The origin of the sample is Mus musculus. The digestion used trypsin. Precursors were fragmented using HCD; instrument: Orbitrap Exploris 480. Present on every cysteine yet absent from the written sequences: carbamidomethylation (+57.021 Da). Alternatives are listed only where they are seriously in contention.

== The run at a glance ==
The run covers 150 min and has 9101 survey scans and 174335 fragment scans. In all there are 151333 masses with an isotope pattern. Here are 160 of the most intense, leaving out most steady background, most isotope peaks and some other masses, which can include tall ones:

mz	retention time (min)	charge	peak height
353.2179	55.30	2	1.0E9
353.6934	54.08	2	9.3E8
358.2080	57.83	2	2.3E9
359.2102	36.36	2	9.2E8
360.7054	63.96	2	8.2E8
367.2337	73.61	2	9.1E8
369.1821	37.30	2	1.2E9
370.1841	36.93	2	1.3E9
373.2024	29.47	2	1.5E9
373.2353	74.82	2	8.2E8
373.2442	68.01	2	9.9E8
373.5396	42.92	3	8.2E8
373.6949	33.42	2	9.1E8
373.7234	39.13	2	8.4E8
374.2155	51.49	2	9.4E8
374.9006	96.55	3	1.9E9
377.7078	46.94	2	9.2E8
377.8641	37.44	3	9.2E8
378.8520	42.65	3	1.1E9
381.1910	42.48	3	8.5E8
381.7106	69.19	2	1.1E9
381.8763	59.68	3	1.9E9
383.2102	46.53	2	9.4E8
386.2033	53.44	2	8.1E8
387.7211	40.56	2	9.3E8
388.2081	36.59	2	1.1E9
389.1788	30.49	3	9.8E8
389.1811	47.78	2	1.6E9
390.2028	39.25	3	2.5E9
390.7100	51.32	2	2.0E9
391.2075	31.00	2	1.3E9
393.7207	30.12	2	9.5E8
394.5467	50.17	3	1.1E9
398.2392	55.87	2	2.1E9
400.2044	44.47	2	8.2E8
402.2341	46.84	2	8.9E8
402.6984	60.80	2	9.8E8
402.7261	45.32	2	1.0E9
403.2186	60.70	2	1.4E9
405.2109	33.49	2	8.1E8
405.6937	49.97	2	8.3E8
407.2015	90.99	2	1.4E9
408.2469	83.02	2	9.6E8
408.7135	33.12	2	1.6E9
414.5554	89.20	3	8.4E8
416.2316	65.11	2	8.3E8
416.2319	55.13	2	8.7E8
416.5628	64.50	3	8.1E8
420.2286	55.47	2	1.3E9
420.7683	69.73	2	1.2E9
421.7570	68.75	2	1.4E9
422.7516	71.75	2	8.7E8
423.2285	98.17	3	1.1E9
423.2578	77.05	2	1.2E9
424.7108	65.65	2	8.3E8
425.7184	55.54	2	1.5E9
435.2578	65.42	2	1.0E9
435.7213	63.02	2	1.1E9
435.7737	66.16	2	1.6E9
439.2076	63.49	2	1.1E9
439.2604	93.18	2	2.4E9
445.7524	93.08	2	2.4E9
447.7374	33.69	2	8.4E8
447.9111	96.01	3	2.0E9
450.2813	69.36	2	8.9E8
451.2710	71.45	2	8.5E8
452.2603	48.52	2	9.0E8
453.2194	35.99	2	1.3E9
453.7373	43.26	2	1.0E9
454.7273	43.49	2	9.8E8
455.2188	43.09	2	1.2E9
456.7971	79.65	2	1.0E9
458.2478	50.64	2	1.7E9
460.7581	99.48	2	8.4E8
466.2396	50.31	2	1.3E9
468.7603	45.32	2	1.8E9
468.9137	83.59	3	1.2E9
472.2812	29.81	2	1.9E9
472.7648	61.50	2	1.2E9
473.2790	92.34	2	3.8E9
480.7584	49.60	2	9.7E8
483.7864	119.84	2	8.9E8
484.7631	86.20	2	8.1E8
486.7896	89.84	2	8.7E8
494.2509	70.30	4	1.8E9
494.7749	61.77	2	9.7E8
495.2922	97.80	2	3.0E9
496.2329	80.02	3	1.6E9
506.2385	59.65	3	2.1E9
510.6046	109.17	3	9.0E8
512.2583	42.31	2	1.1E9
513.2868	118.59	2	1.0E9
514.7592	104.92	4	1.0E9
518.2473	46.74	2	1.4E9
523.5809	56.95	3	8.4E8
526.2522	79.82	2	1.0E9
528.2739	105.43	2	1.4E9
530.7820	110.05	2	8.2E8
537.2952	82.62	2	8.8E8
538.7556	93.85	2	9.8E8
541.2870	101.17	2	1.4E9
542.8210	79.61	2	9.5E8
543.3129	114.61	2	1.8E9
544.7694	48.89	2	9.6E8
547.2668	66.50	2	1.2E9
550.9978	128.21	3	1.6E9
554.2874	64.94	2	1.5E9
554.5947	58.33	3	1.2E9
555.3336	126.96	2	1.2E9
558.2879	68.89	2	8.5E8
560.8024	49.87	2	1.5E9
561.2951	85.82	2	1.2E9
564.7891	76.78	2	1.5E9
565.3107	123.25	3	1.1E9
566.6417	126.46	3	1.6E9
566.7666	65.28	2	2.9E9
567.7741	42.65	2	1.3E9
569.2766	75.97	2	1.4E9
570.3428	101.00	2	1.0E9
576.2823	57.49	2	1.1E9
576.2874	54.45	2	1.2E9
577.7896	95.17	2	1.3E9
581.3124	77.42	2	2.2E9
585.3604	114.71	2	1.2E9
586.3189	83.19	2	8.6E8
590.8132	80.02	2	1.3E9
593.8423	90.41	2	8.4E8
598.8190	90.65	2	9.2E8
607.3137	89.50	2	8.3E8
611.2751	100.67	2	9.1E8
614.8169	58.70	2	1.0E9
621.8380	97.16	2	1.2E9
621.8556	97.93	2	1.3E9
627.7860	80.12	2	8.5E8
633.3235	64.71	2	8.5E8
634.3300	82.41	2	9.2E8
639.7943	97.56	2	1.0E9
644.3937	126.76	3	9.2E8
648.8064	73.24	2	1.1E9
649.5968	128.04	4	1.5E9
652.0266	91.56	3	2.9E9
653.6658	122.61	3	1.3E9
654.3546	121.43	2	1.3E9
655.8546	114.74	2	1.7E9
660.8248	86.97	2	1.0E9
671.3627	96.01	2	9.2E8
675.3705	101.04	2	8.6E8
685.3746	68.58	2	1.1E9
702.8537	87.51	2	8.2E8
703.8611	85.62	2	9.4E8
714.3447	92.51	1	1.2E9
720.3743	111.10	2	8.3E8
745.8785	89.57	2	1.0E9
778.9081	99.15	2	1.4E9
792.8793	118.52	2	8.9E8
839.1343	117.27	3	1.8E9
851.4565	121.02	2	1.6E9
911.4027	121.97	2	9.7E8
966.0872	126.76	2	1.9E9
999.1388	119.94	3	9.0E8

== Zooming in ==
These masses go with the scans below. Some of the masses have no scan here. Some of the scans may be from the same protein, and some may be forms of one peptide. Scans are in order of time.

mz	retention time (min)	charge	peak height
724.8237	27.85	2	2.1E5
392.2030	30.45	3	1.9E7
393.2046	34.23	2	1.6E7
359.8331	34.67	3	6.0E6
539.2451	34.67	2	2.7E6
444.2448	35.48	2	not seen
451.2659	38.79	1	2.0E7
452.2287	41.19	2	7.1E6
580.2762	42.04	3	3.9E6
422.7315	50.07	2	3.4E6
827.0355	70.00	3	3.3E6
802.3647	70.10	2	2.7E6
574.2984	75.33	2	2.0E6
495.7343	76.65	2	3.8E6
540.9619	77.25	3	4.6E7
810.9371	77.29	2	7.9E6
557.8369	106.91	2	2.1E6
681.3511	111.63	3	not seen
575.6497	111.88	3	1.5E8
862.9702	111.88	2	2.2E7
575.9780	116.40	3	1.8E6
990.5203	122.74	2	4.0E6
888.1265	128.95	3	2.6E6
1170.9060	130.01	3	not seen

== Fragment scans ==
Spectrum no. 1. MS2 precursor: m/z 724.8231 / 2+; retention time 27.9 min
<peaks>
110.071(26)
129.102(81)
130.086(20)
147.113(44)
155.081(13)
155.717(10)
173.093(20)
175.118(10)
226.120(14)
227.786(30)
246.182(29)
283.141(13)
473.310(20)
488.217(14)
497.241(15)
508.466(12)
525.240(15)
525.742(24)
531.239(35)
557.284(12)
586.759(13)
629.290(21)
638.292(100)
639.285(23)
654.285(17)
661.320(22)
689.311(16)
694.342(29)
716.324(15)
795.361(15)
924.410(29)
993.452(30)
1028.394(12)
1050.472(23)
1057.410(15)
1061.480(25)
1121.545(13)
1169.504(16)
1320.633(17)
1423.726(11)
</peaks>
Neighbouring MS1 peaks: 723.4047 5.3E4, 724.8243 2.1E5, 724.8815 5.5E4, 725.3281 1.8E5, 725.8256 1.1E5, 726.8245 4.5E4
Sequences that fit:
- ATSQHECSSSQVK, 0.99
Assignments: 147.11 = y1, 246.18 = y2, 795.36 = y7, 924.41 = y8, 1061.48 = y9, 531.24 = y9++, 689.31 = y12++, 173.09 = b2, 525.24 = b5, 654.29 = b6, 129.10 = y1-H2O, 130.09 = y1-NH3, 586.76 = y10-NH3++, 155.08 = b2-H2O, 1057.41 = b10-H2O, 716.32 = parent-NH3++, 110.07 = imm. H

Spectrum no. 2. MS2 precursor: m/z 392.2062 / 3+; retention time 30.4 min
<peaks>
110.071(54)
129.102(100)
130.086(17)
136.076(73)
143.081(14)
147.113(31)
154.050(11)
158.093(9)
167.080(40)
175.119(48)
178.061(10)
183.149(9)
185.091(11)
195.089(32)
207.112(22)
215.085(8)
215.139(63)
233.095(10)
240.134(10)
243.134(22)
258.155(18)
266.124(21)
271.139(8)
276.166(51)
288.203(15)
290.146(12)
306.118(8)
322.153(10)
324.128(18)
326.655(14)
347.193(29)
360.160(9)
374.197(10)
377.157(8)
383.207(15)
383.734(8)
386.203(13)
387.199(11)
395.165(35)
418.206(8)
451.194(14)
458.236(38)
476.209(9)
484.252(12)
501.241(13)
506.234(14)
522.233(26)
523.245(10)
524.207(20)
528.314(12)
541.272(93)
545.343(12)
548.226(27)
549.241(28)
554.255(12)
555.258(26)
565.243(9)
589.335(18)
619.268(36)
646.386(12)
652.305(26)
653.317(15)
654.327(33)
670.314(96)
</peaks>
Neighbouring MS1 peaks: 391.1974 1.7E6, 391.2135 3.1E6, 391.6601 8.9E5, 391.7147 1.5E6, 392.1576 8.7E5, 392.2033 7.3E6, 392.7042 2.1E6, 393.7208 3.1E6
Sequences that fit:
- QKEEEDKLR, 0.50
- GHAKCVEFVK, 0.15
Assignments for the leading candidate: 175.12 = y1, 288.20 = y2, 386.20 = b3, 158.09 = y1-NH3, 240.13 = b2-NH3, 185.09 = b3-NH3++

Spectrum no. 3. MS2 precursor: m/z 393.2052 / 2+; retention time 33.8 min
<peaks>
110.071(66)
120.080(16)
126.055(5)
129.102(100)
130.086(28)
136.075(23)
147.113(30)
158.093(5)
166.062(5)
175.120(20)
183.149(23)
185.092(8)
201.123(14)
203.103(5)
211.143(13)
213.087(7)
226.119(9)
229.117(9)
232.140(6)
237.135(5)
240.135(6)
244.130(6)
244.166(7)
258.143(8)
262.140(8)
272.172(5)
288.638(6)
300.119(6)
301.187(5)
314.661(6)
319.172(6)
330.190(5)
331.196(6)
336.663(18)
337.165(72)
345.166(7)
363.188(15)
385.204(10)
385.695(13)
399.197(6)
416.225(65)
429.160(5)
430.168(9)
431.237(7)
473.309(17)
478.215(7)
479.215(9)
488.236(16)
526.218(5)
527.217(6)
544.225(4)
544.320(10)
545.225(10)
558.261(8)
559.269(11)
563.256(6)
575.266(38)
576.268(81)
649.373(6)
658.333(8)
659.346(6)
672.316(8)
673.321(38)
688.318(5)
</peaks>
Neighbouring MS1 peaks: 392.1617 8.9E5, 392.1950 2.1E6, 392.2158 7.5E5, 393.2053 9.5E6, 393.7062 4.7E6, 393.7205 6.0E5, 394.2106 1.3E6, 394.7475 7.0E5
Sequences that fit:
- IPPDSEK, 0.50
- LPPDSEK, 0.50
Assignments for the leading candidate: 147.11 = y1, 363.19 = y3, 478.22 = y4, 575.27 = y5, 672.32 = y6, 336.66 = y6++, 211.14 = b2, 129.10 = y1-H2O, 130.09 = y1-NH3, 258.14 = y2-H2O, 183.15 = a2

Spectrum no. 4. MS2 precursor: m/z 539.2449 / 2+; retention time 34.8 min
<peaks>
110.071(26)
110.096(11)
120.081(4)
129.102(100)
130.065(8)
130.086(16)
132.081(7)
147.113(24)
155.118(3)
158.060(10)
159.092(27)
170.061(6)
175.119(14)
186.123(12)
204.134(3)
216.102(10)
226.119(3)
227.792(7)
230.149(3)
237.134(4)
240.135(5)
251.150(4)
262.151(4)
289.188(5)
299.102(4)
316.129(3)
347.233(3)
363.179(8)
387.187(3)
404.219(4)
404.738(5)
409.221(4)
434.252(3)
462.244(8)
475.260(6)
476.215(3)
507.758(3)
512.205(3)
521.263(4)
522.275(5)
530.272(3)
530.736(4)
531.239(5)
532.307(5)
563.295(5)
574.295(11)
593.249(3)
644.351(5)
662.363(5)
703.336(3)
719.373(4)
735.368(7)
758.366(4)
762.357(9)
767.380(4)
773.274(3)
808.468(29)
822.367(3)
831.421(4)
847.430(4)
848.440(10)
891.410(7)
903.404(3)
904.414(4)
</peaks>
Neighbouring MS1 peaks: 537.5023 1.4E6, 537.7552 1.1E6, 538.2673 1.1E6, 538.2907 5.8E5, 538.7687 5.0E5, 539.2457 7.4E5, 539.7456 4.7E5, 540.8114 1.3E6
Sequences that fit:
- WEDDKDAAK, 0.99
Assignments: 147.11 = y1, 289.19 = y3, 404.22 = y4, 532.31 = y5, 762.36 = y7, 891.41 = y8, 316.13 = b2, 129.10 = y1-H2O, 130.09 = y1-NH3, 387.19 = y4-NH3, 530.74 = parent-NH3++, 159.09 = imm. W

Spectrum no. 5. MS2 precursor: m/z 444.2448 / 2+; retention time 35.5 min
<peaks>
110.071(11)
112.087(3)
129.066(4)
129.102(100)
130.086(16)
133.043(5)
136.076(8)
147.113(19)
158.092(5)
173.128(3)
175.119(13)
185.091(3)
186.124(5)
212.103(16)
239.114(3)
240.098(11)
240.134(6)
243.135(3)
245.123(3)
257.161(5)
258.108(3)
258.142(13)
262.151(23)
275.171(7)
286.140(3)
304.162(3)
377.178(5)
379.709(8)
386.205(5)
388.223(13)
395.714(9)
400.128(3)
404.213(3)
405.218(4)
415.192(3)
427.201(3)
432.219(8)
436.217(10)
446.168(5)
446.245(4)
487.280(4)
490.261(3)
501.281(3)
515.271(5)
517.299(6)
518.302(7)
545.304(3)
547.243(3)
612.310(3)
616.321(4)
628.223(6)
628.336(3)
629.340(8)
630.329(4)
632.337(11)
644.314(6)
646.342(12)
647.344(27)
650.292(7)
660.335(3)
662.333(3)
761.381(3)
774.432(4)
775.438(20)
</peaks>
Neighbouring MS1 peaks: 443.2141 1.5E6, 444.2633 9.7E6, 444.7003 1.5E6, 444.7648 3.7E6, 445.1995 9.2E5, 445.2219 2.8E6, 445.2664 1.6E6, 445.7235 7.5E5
Sequences that fit:
- QLEEIQK, 0.70
Assignments: 147.11 = y1, 275.17 = y2, 517.30 = y4, 646.34 = y5, 129.10 = y1-H2O, 130.09 = y1-NH3, 257.16 = y2-H2O, 258.14 = y2-NH3, 628.34 = y5-H2O

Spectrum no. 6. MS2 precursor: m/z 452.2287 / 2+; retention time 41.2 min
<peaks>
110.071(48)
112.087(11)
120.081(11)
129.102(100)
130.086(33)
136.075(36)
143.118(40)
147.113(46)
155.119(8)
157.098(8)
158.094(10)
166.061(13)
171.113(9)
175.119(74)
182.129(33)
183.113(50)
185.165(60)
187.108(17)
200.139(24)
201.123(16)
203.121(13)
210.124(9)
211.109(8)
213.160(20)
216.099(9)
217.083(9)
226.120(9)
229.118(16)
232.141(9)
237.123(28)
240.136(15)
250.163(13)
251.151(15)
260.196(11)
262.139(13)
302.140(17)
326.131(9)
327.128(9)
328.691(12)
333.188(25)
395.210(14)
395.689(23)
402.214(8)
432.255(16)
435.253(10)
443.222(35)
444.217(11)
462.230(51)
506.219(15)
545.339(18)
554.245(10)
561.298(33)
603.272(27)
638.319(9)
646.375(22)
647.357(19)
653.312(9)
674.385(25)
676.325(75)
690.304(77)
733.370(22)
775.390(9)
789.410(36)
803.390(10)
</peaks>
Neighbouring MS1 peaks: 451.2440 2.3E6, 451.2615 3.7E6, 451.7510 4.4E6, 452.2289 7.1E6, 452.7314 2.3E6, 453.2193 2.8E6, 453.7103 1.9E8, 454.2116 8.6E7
Sequences that fit:
- QVDVETGR, 0.99
Assignments: 175.12 = y1, 232.14 = y2, 333.19 = y3, 462.23 = y4, 561.30 = y5, 676.33 = y6, 775.39 = y7, 158.09 = y1-NH3, 444.22 = y4-H2O, 210.12 = b2-H2O, 211.11 = b2-NH3, 326.13 = b3-NH3, 554.25 = b5-NH3, 200.14 = a2, 443.22 = parent-H2O++, 112.09 = imm. R-NH3
Likely co-fragmented peptide: VISPSEDR [z=2] - 213.16 = b2, 506.22 = y4, 603.27 = y5, 690.30 = y6, 803.39 = y7

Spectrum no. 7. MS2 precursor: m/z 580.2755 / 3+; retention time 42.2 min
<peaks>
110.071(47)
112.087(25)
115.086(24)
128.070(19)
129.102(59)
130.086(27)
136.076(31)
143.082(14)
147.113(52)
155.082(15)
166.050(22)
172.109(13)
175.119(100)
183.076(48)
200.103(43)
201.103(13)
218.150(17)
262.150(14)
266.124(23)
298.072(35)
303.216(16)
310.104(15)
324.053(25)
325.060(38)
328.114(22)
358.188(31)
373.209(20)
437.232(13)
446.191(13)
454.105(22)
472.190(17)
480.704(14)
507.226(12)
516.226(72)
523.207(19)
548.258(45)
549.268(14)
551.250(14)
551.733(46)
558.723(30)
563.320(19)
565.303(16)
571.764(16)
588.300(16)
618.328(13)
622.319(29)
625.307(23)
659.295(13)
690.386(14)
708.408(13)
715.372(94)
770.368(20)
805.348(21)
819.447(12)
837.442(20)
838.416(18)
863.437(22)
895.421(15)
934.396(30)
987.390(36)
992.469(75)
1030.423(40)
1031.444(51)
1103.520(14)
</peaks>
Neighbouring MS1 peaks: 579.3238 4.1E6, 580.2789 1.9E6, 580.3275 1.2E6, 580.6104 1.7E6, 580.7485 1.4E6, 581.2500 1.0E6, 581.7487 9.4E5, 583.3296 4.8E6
Sequences that fit:
- AQGPQHQPGSEGPSYAK, 0.90
Assignments: 147.11 = y1, 218.15 = y2, 565.30 = y5, 622.32 = y6, 895.42 = y9, 992.47 = y10, 770.37 = y15++, 200.10 = b2, 129.10 = y1-H2O, 130.09 = y1-NH3, 183.08 = b2-NH3, 172.11 = a2, 110.07 = imm. H, 136.08 = imm. Y

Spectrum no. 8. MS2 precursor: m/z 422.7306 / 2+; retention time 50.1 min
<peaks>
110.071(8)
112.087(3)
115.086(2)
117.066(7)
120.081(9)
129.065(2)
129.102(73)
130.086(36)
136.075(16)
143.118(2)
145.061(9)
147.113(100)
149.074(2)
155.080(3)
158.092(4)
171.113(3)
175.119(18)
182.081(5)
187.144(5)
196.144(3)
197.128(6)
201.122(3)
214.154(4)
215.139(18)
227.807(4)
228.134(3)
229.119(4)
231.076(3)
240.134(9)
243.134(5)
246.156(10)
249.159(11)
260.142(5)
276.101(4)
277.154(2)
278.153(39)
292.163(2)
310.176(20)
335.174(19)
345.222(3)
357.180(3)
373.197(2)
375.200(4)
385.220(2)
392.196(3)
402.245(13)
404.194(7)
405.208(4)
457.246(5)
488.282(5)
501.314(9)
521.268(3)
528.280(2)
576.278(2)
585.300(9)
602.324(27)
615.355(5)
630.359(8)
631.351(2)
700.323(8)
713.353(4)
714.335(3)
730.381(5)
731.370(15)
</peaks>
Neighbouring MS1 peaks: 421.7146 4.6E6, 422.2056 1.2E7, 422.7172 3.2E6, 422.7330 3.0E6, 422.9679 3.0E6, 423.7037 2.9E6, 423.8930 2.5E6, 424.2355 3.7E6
Sequences that fit:
- LENLEAR, 0.99
Assignments: 175.12 = y1, 246.16 = y2, 375.20 = y3, 488.28 = y4, 602.32 = y5, 731.37 = y6, 243.13 = b2, 357.18 = b3, 158.09 = y1-NH3, 585.30 = y5-NH3, 713.35 = y6-H2O, 714.34 = y6-NH3, 215.14 = a2, 112.09 = imm. R-NH3
Likely co-fragmented peptide: EKPSTEEEKEVGGLR [z=4] - 345.22 = y3, 402.25 = y4, 501.31 = y5, 630.36 = y6

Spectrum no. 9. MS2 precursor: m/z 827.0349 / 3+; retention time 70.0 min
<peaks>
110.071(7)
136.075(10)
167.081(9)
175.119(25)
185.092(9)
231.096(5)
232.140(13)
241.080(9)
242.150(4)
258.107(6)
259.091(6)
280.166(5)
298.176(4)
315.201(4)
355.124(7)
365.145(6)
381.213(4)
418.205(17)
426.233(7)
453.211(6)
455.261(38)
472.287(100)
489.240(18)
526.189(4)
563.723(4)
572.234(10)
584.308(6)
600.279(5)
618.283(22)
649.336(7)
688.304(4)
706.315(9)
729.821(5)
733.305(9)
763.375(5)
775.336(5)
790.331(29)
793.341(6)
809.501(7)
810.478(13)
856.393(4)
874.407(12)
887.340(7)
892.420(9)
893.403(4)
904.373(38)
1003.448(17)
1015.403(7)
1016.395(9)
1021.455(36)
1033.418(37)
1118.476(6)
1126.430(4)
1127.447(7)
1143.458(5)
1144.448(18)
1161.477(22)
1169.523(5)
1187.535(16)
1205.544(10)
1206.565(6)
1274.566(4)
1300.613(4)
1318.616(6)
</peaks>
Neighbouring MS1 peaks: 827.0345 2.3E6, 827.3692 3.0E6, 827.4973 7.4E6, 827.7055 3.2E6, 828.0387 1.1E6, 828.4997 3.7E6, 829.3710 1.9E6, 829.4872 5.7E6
Sequences that fit:
- EENPVHSVEPSIQENGDEAGEGR, 0.99
Assignments: 175.12 = y1, 232.14 = y2, 418.21 = y4, 489.24 = y5, 618.28 = y6, 733.31 = y7, 790.33 = y8, 904.37 = y9, 1033.42 = y10, 1161.48 = y11, 1274.57 = y12, 729.82 = y14++, 259.09 = b2, 706.32 = b6, 793.34 = b7, 892.42 = b8, 1021.46 = b9, 1205.54 = b11, 1318.62 = b12, 600.28 = y6-H2O, 887.34 = y9-NH3, 1015.40 = y10-H2O, 1016.40 = y10-NH3, 1143.46 = y11-H2O, 1144.45 = y11-NH3, 572.23 = y11-H2O++, 241.08 = b2-H2O, 355.12 = b3-H2O, 688.30 = b6-H2O, 775.34 = b7-H2O, 874.41 = b8-H2O, 1003.45 = b9-H2O, 1187.54 = b11-H2O, 1300.61 = b12-H2O, 231.10 = a2, 167.08 = int. PS-H2O, 185.09 = int. PS, 242.15 = int. IQ, 258.11 = int. QE, 280.17 = int. PSI-H2O, 298.18 = int. PSI, 426.23 = int. PSIQ, 453.21 = int. HSVE, 110.07 = imm. H

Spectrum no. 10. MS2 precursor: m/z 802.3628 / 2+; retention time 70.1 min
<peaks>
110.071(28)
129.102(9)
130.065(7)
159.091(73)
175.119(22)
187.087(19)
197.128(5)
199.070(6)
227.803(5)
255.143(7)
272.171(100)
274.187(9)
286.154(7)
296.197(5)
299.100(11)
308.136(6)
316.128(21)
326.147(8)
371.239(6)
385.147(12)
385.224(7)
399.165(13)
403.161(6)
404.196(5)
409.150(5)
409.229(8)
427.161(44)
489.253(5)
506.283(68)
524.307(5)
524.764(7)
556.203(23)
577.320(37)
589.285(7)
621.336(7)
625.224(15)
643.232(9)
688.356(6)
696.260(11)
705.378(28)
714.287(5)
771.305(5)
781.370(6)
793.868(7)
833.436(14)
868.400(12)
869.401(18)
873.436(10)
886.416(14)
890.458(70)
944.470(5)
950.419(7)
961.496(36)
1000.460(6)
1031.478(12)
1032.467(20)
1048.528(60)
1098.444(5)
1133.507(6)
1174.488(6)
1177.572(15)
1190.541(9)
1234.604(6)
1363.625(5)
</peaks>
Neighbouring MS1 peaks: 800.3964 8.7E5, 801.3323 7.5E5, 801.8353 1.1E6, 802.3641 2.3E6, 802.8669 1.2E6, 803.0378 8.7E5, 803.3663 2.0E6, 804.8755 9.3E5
Sequences that fit:
- (-17.03)-QEWESAGQQAPHPR, 0.99
Assignments: 175.12 = y1, 272.17 = y2, 409.23 = y3, 506.28 = y4, 577.32 = y5, 705.38 = y6, 833.44 = y7, 890.46 = y8, 961.50 = y9, 1048.53 = y10, 524.76 = y10++, 1177.57 = y11, 589.29 = y11++, 427.16 = b3, 556.20 = b4, 643.23 = b5, 1098.44 = b10, 255.14 = y2-NH3, 489.25 = y4-NH3, 688.36 = y6-NH3, 873.44 = y8-NH3, 944.47 = y9-NH3, 409.15 = b3-H2O, 625.22 = b5-H2O, 696.26 = b6-H2O, 399.17 = a3, 316.13 = int. EW, 385.15 = int. WES-H2O, 403.16 = int. WES, 110.07 = imm. H, 159.09 = imm. W

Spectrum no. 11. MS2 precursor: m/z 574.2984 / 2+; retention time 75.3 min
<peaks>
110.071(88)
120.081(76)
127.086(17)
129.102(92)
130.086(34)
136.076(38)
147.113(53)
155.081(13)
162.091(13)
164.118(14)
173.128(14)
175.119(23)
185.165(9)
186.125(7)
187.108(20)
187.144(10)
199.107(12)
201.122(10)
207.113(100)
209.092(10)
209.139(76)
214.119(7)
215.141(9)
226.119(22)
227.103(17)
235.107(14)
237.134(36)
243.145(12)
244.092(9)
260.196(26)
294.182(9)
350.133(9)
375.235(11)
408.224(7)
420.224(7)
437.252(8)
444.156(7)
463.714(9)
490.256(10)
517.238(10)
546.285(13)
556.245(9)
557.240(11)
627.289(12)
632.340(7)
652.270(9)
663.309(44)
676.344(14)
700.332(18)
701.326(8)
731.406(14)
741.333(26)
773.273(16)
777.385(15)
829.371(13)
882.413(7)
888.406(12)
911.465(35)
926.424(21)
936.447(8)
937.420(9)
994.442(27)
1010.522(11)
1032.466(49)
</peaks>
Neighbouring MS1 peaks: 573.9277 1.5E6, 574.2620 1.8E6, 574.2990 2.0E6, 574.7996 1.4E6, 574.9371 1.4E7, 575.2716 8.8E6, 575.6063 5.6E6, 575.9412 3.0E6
Sequences that fit:
- HVSTMANFLK, 0.99
Assignments: 147.11 = y1, 260.20 = y2, 911.47 = y8, 1010.52 = y9, 237.13 = b2, 627.29 = b6, 741.33 = b7, 888.41 = b8, 129.10 = y1-H2O, 130.09 = y1-NH3, 209.14 = a2, 110.07 = imm. H, 120.08 = imm. F

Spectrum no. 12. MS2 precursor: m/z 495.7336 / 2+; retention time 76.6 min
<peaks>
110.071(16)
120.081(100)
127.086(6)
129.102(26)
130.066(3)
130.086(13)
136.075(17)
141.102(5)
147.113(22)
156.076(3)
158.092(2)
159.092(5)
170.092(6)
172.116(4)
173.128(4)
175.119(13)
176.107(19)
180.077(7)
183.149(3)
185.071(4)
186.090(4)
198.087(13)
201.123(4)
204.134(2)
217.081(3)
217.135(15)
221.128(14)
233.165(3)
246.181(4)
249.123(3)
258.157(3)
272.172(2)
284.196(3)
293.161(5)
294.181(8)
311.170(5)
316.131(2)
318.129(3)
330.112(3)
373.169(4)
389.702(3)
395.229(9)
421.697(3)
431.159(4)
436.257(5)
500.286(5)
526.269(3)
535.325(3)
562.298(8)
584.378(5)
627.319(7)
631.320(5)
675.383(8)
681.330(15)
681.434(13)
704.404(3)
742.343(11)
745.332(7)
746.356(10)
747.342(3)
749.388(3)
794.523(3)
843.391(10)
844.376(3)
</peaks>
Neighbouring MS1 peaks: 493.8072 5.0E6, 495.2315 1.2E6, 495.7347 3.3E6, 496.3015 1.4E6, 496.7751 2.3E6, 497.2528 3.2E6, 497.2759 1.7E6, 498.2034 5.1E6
Sequences that fit:
- FTDTMTFK, 0.99
Assignments: 147.11 = y1, 294.18 = y2, 395.23 = y3, 526.27 = y4, 627.32 = y5, 742.34 = y6, 843.39 = y7, 249.12 = b2, 129.10 = y1-H2O, 130.09 = y1-NH3, 221.13 = a2, 318.13 = int. TDT, 120.08 = imm. F

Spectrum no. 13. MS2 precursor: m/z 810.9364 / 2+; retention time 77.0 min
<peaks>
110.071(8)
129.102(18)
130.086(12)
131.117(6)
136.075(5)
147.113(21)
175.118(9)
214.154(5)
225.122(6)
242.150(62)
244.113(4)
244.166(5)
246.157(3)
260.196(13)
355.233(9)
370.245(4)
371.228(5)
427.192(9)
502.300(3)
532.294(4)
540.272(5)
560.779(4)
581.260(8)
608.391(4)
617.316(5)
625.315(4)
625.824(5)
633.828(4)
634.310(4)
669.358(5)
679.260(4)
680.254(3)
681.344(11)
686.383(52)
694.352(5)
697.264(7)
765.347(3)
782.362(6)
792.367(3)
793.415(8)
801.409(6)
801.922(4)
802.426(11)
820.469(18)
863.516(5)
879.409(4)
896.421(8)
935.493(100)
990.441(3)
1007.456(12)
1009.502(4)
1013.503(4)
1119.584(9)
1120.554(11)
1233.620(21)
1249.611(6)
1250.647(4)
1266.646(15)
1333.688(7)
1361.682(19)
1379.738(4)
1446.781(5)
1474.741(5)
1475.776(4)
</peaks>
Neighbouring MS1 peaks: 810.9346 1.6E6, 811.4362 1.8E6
Sequences that fit:
- IQIPRPDDPSNQIK, 0.99
Assignments: 147.11 = y1, 260.20 = y2, 502.30 = y4, 686.38 = y6, 801.41 = y7, 1013.50 = y9, 1266.65 = y11, 633.83 = y11++, 1379.74 = y12, 242.15 = b2, 355.23 = b3, 608.39 = b5, 820.47 = b7, 935.49 = b8, 1119.58 = b10, 1233.62 = b11, 617.32 = b11++, 1361.68 = b12, 681.34 = b12++, 129.10 = y1-H2O, 130.09 = y1-NH3, 370.25 = y3-H2O, 371.23 = y3-NH3, 669.36 = y6-NH3, 1249.61 = y11-NH3, 625.32 = y11-NH3++, 225.12 = b2-NH3, 214.15 = a2, 1333.69 = a12, 802.43 = parent-NH3++, 427.19 = int. PSNQ

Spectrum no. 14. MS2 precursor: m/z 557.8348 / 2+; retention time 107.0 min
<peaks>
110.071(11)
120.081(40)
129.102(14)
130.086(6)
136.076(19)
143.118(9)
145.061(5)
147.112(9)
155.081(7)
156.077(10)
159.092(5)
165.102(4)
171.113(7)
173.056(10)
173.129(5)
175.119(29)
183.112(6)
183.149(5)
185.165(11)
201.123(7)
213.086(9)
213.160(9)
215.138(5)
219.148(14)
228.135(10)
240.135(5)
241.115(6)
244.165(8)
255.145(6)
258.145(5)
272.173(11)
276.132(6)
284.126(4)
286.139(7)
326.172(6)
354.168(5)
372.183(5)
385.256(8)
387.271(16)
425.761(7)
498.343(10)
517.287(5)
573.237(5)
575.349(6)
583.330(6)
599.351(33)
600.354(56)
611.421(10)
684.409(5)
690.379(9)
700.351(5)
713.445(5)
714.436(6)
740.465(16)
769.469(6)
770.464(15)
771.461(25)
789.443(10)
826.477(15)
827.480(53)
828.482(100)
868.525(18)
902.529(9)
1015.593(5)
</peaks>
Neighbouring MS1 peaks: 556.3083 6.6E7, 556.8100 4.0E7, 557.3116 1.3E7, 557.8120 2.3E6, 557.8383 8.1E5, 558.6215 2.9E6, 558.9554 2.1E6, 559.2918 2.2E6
Sequences that fit:
- VFQELLLPR, 0.99
Assignments: 175.12 = y1, 272.17 = y2, 385.26 = y3, 498.34 = y4, 611.42 = y5, 740.47 = y6, 868.53 = y7, 1015.59 = y8, 255.15 = y2-NH3, 425.76 = y7-H2O++, 826.48 = b7-NH3, 219.15 = a2, 120.08 = imm. F

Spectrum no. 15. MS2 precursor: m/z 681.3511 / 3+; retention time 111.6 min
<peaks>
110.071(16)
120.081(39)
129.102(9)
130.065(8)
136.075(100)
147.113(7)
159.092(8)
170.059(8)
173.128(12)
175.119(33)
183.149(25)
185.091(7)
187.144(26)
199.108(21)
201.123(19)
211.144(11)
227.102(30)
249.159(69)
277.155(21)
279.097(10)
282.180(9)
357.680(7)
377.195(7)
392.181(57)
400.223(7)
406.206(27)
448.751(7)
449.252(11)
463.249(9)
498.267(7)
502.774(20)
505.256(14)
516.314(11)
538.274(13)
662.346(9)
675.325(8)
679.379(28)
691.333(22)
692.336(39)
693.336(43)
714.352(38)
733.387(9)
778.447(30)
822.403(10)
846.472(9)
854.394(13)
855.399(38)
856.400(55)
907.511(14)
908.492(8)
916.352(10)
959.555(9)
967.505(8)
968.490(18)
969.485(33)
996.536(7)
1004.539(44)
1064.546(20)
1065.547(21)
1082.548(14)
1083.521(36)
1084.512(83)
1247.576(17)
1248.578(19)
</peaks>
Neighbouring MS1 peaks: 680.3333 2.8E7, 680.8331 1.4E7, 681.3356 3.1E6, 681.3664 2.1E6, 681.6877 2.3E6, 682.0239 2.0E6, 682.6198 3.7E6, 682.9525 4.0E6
Sequences that fit:
- GPTEQLVSPEPEVYEIVR, 0.90
Assignments: 175.12 = y1, 516.31 = y4, 679.38 = y5, 778.45 = y6, 1004.54 = y8, 502.77 = y8++, 662.35 = y5-NH3, 1247.58 = b12-NH3, 136.08 = imm. Y, 1248.58 = b12-NH3 M+1
Likely co-fragmented peptide: LYDLYWQAMR [z=2] - 277.16 = b2, 377.20 = y3, 392.18 = b3, 505.26 = y4, 691.33 = y5, 854.39 = y6

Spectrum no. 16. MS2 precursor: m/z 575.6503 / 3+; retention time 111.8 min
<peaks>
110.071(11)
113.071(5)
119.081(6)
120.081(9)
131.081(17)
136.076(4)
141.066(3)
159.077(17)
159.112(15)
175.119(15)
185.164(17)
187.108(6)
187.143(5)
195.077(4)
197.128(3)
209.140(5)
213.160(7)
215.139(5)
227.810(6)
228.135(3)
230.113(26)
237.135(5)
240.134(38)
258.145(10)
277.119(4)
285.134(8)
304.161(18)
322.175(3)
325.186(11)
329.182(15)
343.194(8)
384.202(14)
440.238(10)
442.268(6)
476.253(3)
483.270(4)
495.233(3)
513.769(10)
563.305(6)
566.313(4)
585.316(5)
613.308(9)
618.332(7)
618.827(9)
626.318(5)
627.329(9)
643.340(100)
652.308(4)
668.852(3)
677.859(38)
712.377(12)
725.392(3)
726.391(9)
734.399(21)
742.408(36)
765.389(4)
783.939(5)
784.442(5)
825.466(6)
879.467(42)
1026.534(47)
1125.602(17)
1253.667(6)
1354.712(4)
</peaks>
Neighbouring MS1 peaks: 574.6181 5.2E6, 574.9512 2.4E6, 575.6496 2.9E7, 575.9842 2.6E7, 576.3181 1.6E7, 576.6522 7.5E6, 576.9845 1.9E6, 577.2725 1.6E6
Sequences that fit:
- ASVITQVFHVPLEER, 0.99
Assignments: 175.12 = y1, 304.16 = y2, 643.34 = y5, 322.18 = y5++, 742.41 = y6, 879.47 = y7, 440.24 = y7++, 1026.53 = y8, 513.77 = y8++, 1125.60 = y9, 563.31 = y9++, 1253.67 = y10, 627.33 = y10++, 1354.71 = y11, 677.86 = y11++, 734.40 = y12++, 783.94 = y13++, 159.08 = b2, 258.15 = b3, 626.32 = y5-NH3, 618.33 = y10-H2O++, 618.83 = y10-NH3++, 668.85 = y11-H2O++, 141.07 = b2-H2O, 240.13 = b3-H2O, 131.08 = a2, 159.11 = int. SV-CO, 185.16 = int. VI-CO, 187.11 = int. SV, 187.14 = int. IT-CO, 197.13 = int. VP, 209.14 = int. HV-CO, 213.16 = int. VI, 215.14 = int. IT, 228.14 = int. QV, 230.11 = int. TQ, 237.14 = int. HV, 285.13 = int. FH, 329.18 = int. TQV, 384.20 = int. VFH, 442.27 = int. VITQ, 476.25 = int. TQVF, 483.27 = int. VFHV, 110.07 = imm. H, 120.08 = imm. F, 784.44 = y13++ M+1

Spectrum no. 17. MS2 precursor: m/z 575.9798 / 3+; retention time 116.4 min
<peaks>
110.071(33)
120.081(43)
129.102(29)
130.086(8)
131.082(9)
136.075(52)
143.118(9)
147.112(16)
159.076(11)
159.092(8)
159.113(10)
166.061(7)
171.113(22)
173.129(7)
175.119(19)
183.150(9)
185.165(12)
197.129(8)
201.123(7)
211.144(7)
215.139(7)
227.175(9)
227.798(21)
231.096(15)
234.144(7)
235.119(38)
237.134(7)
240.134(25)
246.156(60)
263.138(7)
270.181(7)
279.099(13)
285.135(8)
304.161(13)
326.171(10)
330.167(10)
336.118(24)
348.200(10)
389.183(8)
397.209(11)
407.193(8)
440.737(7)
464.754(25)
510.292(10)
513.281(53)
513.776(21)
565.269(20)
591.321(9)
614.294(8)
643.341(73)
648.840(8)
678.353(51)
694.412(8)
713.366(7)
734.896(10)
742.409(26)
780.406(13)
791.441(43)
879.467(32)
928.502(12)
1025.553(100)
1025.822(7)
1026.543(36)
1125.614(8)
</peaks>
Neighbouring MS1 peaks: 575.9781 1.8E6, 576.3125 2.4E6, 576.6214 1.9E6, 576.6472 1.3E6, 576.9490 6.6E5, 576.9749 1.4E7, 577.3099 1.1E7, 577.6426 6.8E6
Against scan 16, this peptide measures about 0.99 Da heavier. Shared peaks include scan 16's y1, y2, y5, y6, y7, y8, y8++ and y9. Shifted by that mass, divided by the ion's charge: that scan's y11++ to 678.35, y12++ to 734.90.
Sequences that fit:
- ASVITQ(+0.98)VFHVPLEER, 0.95
Assignments: 175.12 = y1, 304.16 = y2, 643.34 = y5, 742.41 = y6, 879.47 = y7, 1026.54 = y8, 513.78 = y8++, 1125.61 = y9, 678.35 = y11++, 734.90 = y12++, 159.08 = b2, 240.13 = b3-H2O, 131.08 = a2, 330.17 = int. TQ(+0.98)V, 110.07 = imm. H, 120.08 = imm. F

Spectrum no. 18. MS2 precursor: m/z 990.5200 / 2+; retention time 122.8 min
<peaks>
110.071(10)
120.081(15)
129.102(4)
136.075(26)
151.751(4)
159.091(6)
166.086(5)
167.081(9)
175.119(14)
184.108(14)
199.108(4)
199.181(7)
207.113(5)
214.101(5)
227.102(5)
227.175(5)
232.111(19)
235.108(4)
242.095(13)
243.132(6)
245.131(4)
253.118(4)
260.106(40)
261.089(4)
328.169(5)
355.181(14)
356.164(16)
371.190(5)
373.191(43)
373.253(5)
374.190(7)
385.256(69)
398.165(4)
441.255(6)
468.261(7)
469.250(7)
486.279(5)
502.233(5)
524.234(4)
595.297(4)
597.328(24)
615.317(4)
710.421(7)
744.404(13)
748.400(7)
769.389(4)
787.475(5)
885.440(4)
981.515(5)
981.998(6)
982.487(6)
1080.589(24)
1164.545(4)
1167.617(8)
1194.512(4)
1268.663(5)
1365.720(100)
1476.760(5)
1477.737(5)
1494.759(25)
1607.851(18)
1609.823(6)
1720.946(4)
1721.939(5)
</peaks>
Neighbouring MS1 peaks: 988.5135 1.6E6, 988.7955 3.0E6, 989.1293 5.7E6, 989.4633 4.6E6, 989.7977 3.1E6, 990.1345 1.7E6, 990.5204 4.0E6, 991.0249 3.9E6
Sequences that fit:
- QMIIEPTSPCLLPDPLR, 0.99
Assignments: 175.12 = y1, 385.26 = y3, 597.33 = y5, 710.42 = y6, 1080.59 = y9, 1167.62 = y10, 1268.66 = y11, 1365.72 = y12, 1494.76 = y13, 1607.85 = y14, 1720.95 = y15, 260.11 = b2, 373.19 = b3, 486.28 = b4, 615.32 = b5, 1476.76 = y13-H2O, 1477.74 = y13-NH3, 242.10 = b2-H2O, 355.18 = b3-H2O, 356.16 = b3-NH3, 468.26 = b4-H2O, 469.25 = b4-NH3, 232.11 = a2, 981.52 = parent-H2O++, 982.00 = parent-NH3++, 199.11 = int. PT, 199.18 = int. II-CO, 227.10 = int. EP, 227.18 = int. II, 243.13 = int. IE, 245.13 = int. MI, 1721.94 = y15 M+1

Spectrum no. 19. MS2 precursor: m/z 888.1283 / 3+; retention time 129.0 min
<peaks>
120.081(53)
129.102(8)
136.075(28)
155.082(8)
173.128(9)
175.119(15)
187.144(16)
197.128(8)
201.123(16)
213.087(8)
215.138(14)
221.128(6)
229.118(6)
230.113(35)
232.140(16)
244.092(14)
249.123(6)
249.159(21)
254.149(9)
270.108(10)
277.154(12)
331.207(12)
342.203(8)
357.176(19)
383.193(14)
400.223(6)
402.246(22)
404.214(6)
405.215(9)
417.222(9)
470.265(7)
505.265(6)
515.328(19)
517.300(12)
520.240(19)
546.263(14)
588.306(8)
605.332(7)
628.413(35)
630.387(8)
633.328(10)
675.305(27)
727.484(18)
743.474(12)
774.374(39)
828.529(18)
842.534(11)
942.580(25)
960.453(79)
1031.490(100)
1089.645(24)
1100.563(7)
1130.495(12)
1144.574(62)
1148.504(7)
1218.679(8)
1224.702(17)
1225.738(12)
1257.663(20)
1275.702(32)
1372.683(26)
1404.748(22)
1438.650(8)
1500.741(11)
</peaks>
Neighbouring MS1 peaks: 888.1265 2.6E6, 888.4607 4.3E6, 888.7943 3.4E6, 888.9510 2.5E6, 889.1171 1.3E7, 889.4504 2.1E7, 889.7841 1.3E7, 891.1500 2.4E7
Sequences that fit:
- ITFTGEADQAPGVEPGDIVLLLQEK with a sodium ion in place of a proton (+21.982 Da); the site is not settled, 0.40
Assignments: 404.21 = y3, 517.30 = y4, 630.39 = y5, 743.47 = y6, 842.53 = y7, 1224.70 = y11, 1100.56 = y21++, 215.14 = b2, 1438.65 = b14, 129.10 = y1-H2O, 197.13 = b2-H2O, 187.14 = a2, 120.08 = imm. F

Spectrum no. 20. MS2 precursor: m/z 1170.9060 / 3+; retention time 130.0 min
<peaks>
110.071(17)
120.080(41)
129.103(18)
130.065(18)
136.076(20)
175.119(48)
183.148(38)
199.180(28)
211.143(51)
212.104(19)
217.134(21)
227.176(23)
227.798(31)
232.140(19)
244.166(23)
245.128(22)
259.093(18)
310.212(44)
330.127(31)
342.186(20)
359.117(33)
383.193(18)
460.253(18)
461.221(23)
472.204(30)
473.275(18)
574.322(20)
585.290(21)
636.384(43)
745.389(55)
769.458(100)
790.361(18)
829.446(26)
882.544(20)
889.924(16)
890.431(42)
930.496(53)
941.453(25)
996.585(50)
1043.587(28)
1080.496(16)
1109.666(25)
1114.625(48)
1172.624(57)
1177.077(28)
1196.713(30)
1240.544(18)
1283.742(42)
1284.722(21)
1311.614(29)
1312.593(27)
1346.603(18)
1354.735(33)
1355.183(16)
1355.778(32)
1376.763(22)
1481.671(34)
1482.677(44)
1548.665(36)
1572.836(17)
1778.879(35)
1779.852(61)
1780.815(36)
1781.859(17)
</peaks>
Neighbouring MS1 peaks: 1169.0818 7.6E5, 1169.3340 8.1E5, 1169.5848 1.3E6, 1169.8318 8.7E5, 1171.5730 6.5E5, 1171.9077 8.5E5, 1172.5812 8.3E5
Sequences that fit:
- MMDEFEVNIHVPAPELQSDTIAITGLAANLDR, 0.60
Assignments: 175.12 = y1, 829.45 = y8, 930.50 = y9, 1043.59 = y10, 1114.63 = y11, 110.07 = imm. H, 120.08 = imm. F

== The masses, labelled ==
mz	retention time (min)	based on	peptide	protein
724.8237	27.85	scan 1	ATSQHECSSSQVK	Atr
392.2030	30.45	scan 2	QKEEEDKLR (uncertain)	Bms1, if the peptide is right
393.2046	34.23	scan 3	IPPDSEK (I or L uncertain)	Hdlbp (or a close relative)
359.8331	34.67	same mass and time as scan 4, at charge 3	WEDDKDAAK	Bms1
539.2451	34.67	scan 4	WEDDKDAAK	Bms1
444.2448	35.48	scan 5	QLEEIQK (uncertain)	-
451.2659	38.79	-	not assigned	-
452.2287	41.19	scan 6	QVDVETGR	Bms1
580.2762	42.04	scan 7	AQGPQHQPGSEGPSYAK	Timm50
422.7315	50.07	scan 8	LENLEAR	Predicted gene, 55359 (A0A2I3BQS8)
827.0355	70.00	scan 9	EENPVHSVEPSIQENGDEAGEGR	Hdlbp
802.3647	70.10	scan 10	(-17.03)-QEWESAGQQAPHPR	Dbnl
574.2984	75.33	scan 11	HVSTMANFLK	Dbnl
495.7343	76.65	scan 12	FTDTMTFK	Ugt1a7
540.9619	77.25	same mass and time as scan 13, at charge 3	IQIPRPDDPSNQIK	Hdlbp
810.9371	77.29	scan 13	IQIPRPDDPSNQIK	Hdlbp
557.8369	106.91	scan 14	VFQELLLPR	Atr
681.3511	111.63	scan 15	GPTEQLVSPEPEVYEIVR	Ppm1b
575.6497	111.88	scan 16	ASVITQVFHVPLEER	Hdlbp
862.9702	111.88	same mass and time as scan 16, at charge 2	ASVITQVFHVPLEER	Hdlbp
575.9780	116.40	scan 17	ASVITQ(+0.98)VFHVPLEER	Hdlbp
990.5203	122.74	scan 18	QMIIEPTSPCLLPDPLR	Timm50
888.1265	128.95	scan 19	ITFTGEADQAPGVEPGDIVLLLQEK plus a sodium ion in place of a proton (+21.982 Da), site not determined (only a guess)	Dnaja2, if the peptide is right
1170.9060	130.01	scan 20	MMDEFEVNIHVPAPELQSDTIAITGLAANLDR (uncertain)	Hdlbp, if the peptide is right

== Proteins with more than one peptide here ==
- Scans 1 and 14: 2 peptides of Serine/threonine-protein kinase ATR (Atr, Q9JKK8). These scans cover residues 747-759 and 2414-2422 of its 2635 residues.
- Scans 3, 9, 13, 16 and 17: 4 peptides of Vigilin (Hdlbp, Q8VDJ3). These scans cover residues 73-87, 184-197, 471-477 and 913-935 of its 1268 residues. 1 of the peptides could also come from a close relative. Scan 20 may belong here too.
- Scans 4 and 6: 2 peptides of MKIAA0187 protein (Bms1, Q6ZQH0). These scans cover residues 424-431 and 769-777 of its 1287 residues. Scan 2 may belong here too.
- Scans 7 and 18: 2 peptides of Mitochondrial import inner membrane translocase subunit TIM50 (Timm50, Q9D880). These scans cover residues 48-64 and 124-140 of its 353 residues.
- Scans 10 and 11: 2 peptides of Drebrin-like protein (Dbnl, Q62418). These scans cover residues 100-109 and 253-266 of its 436 residues.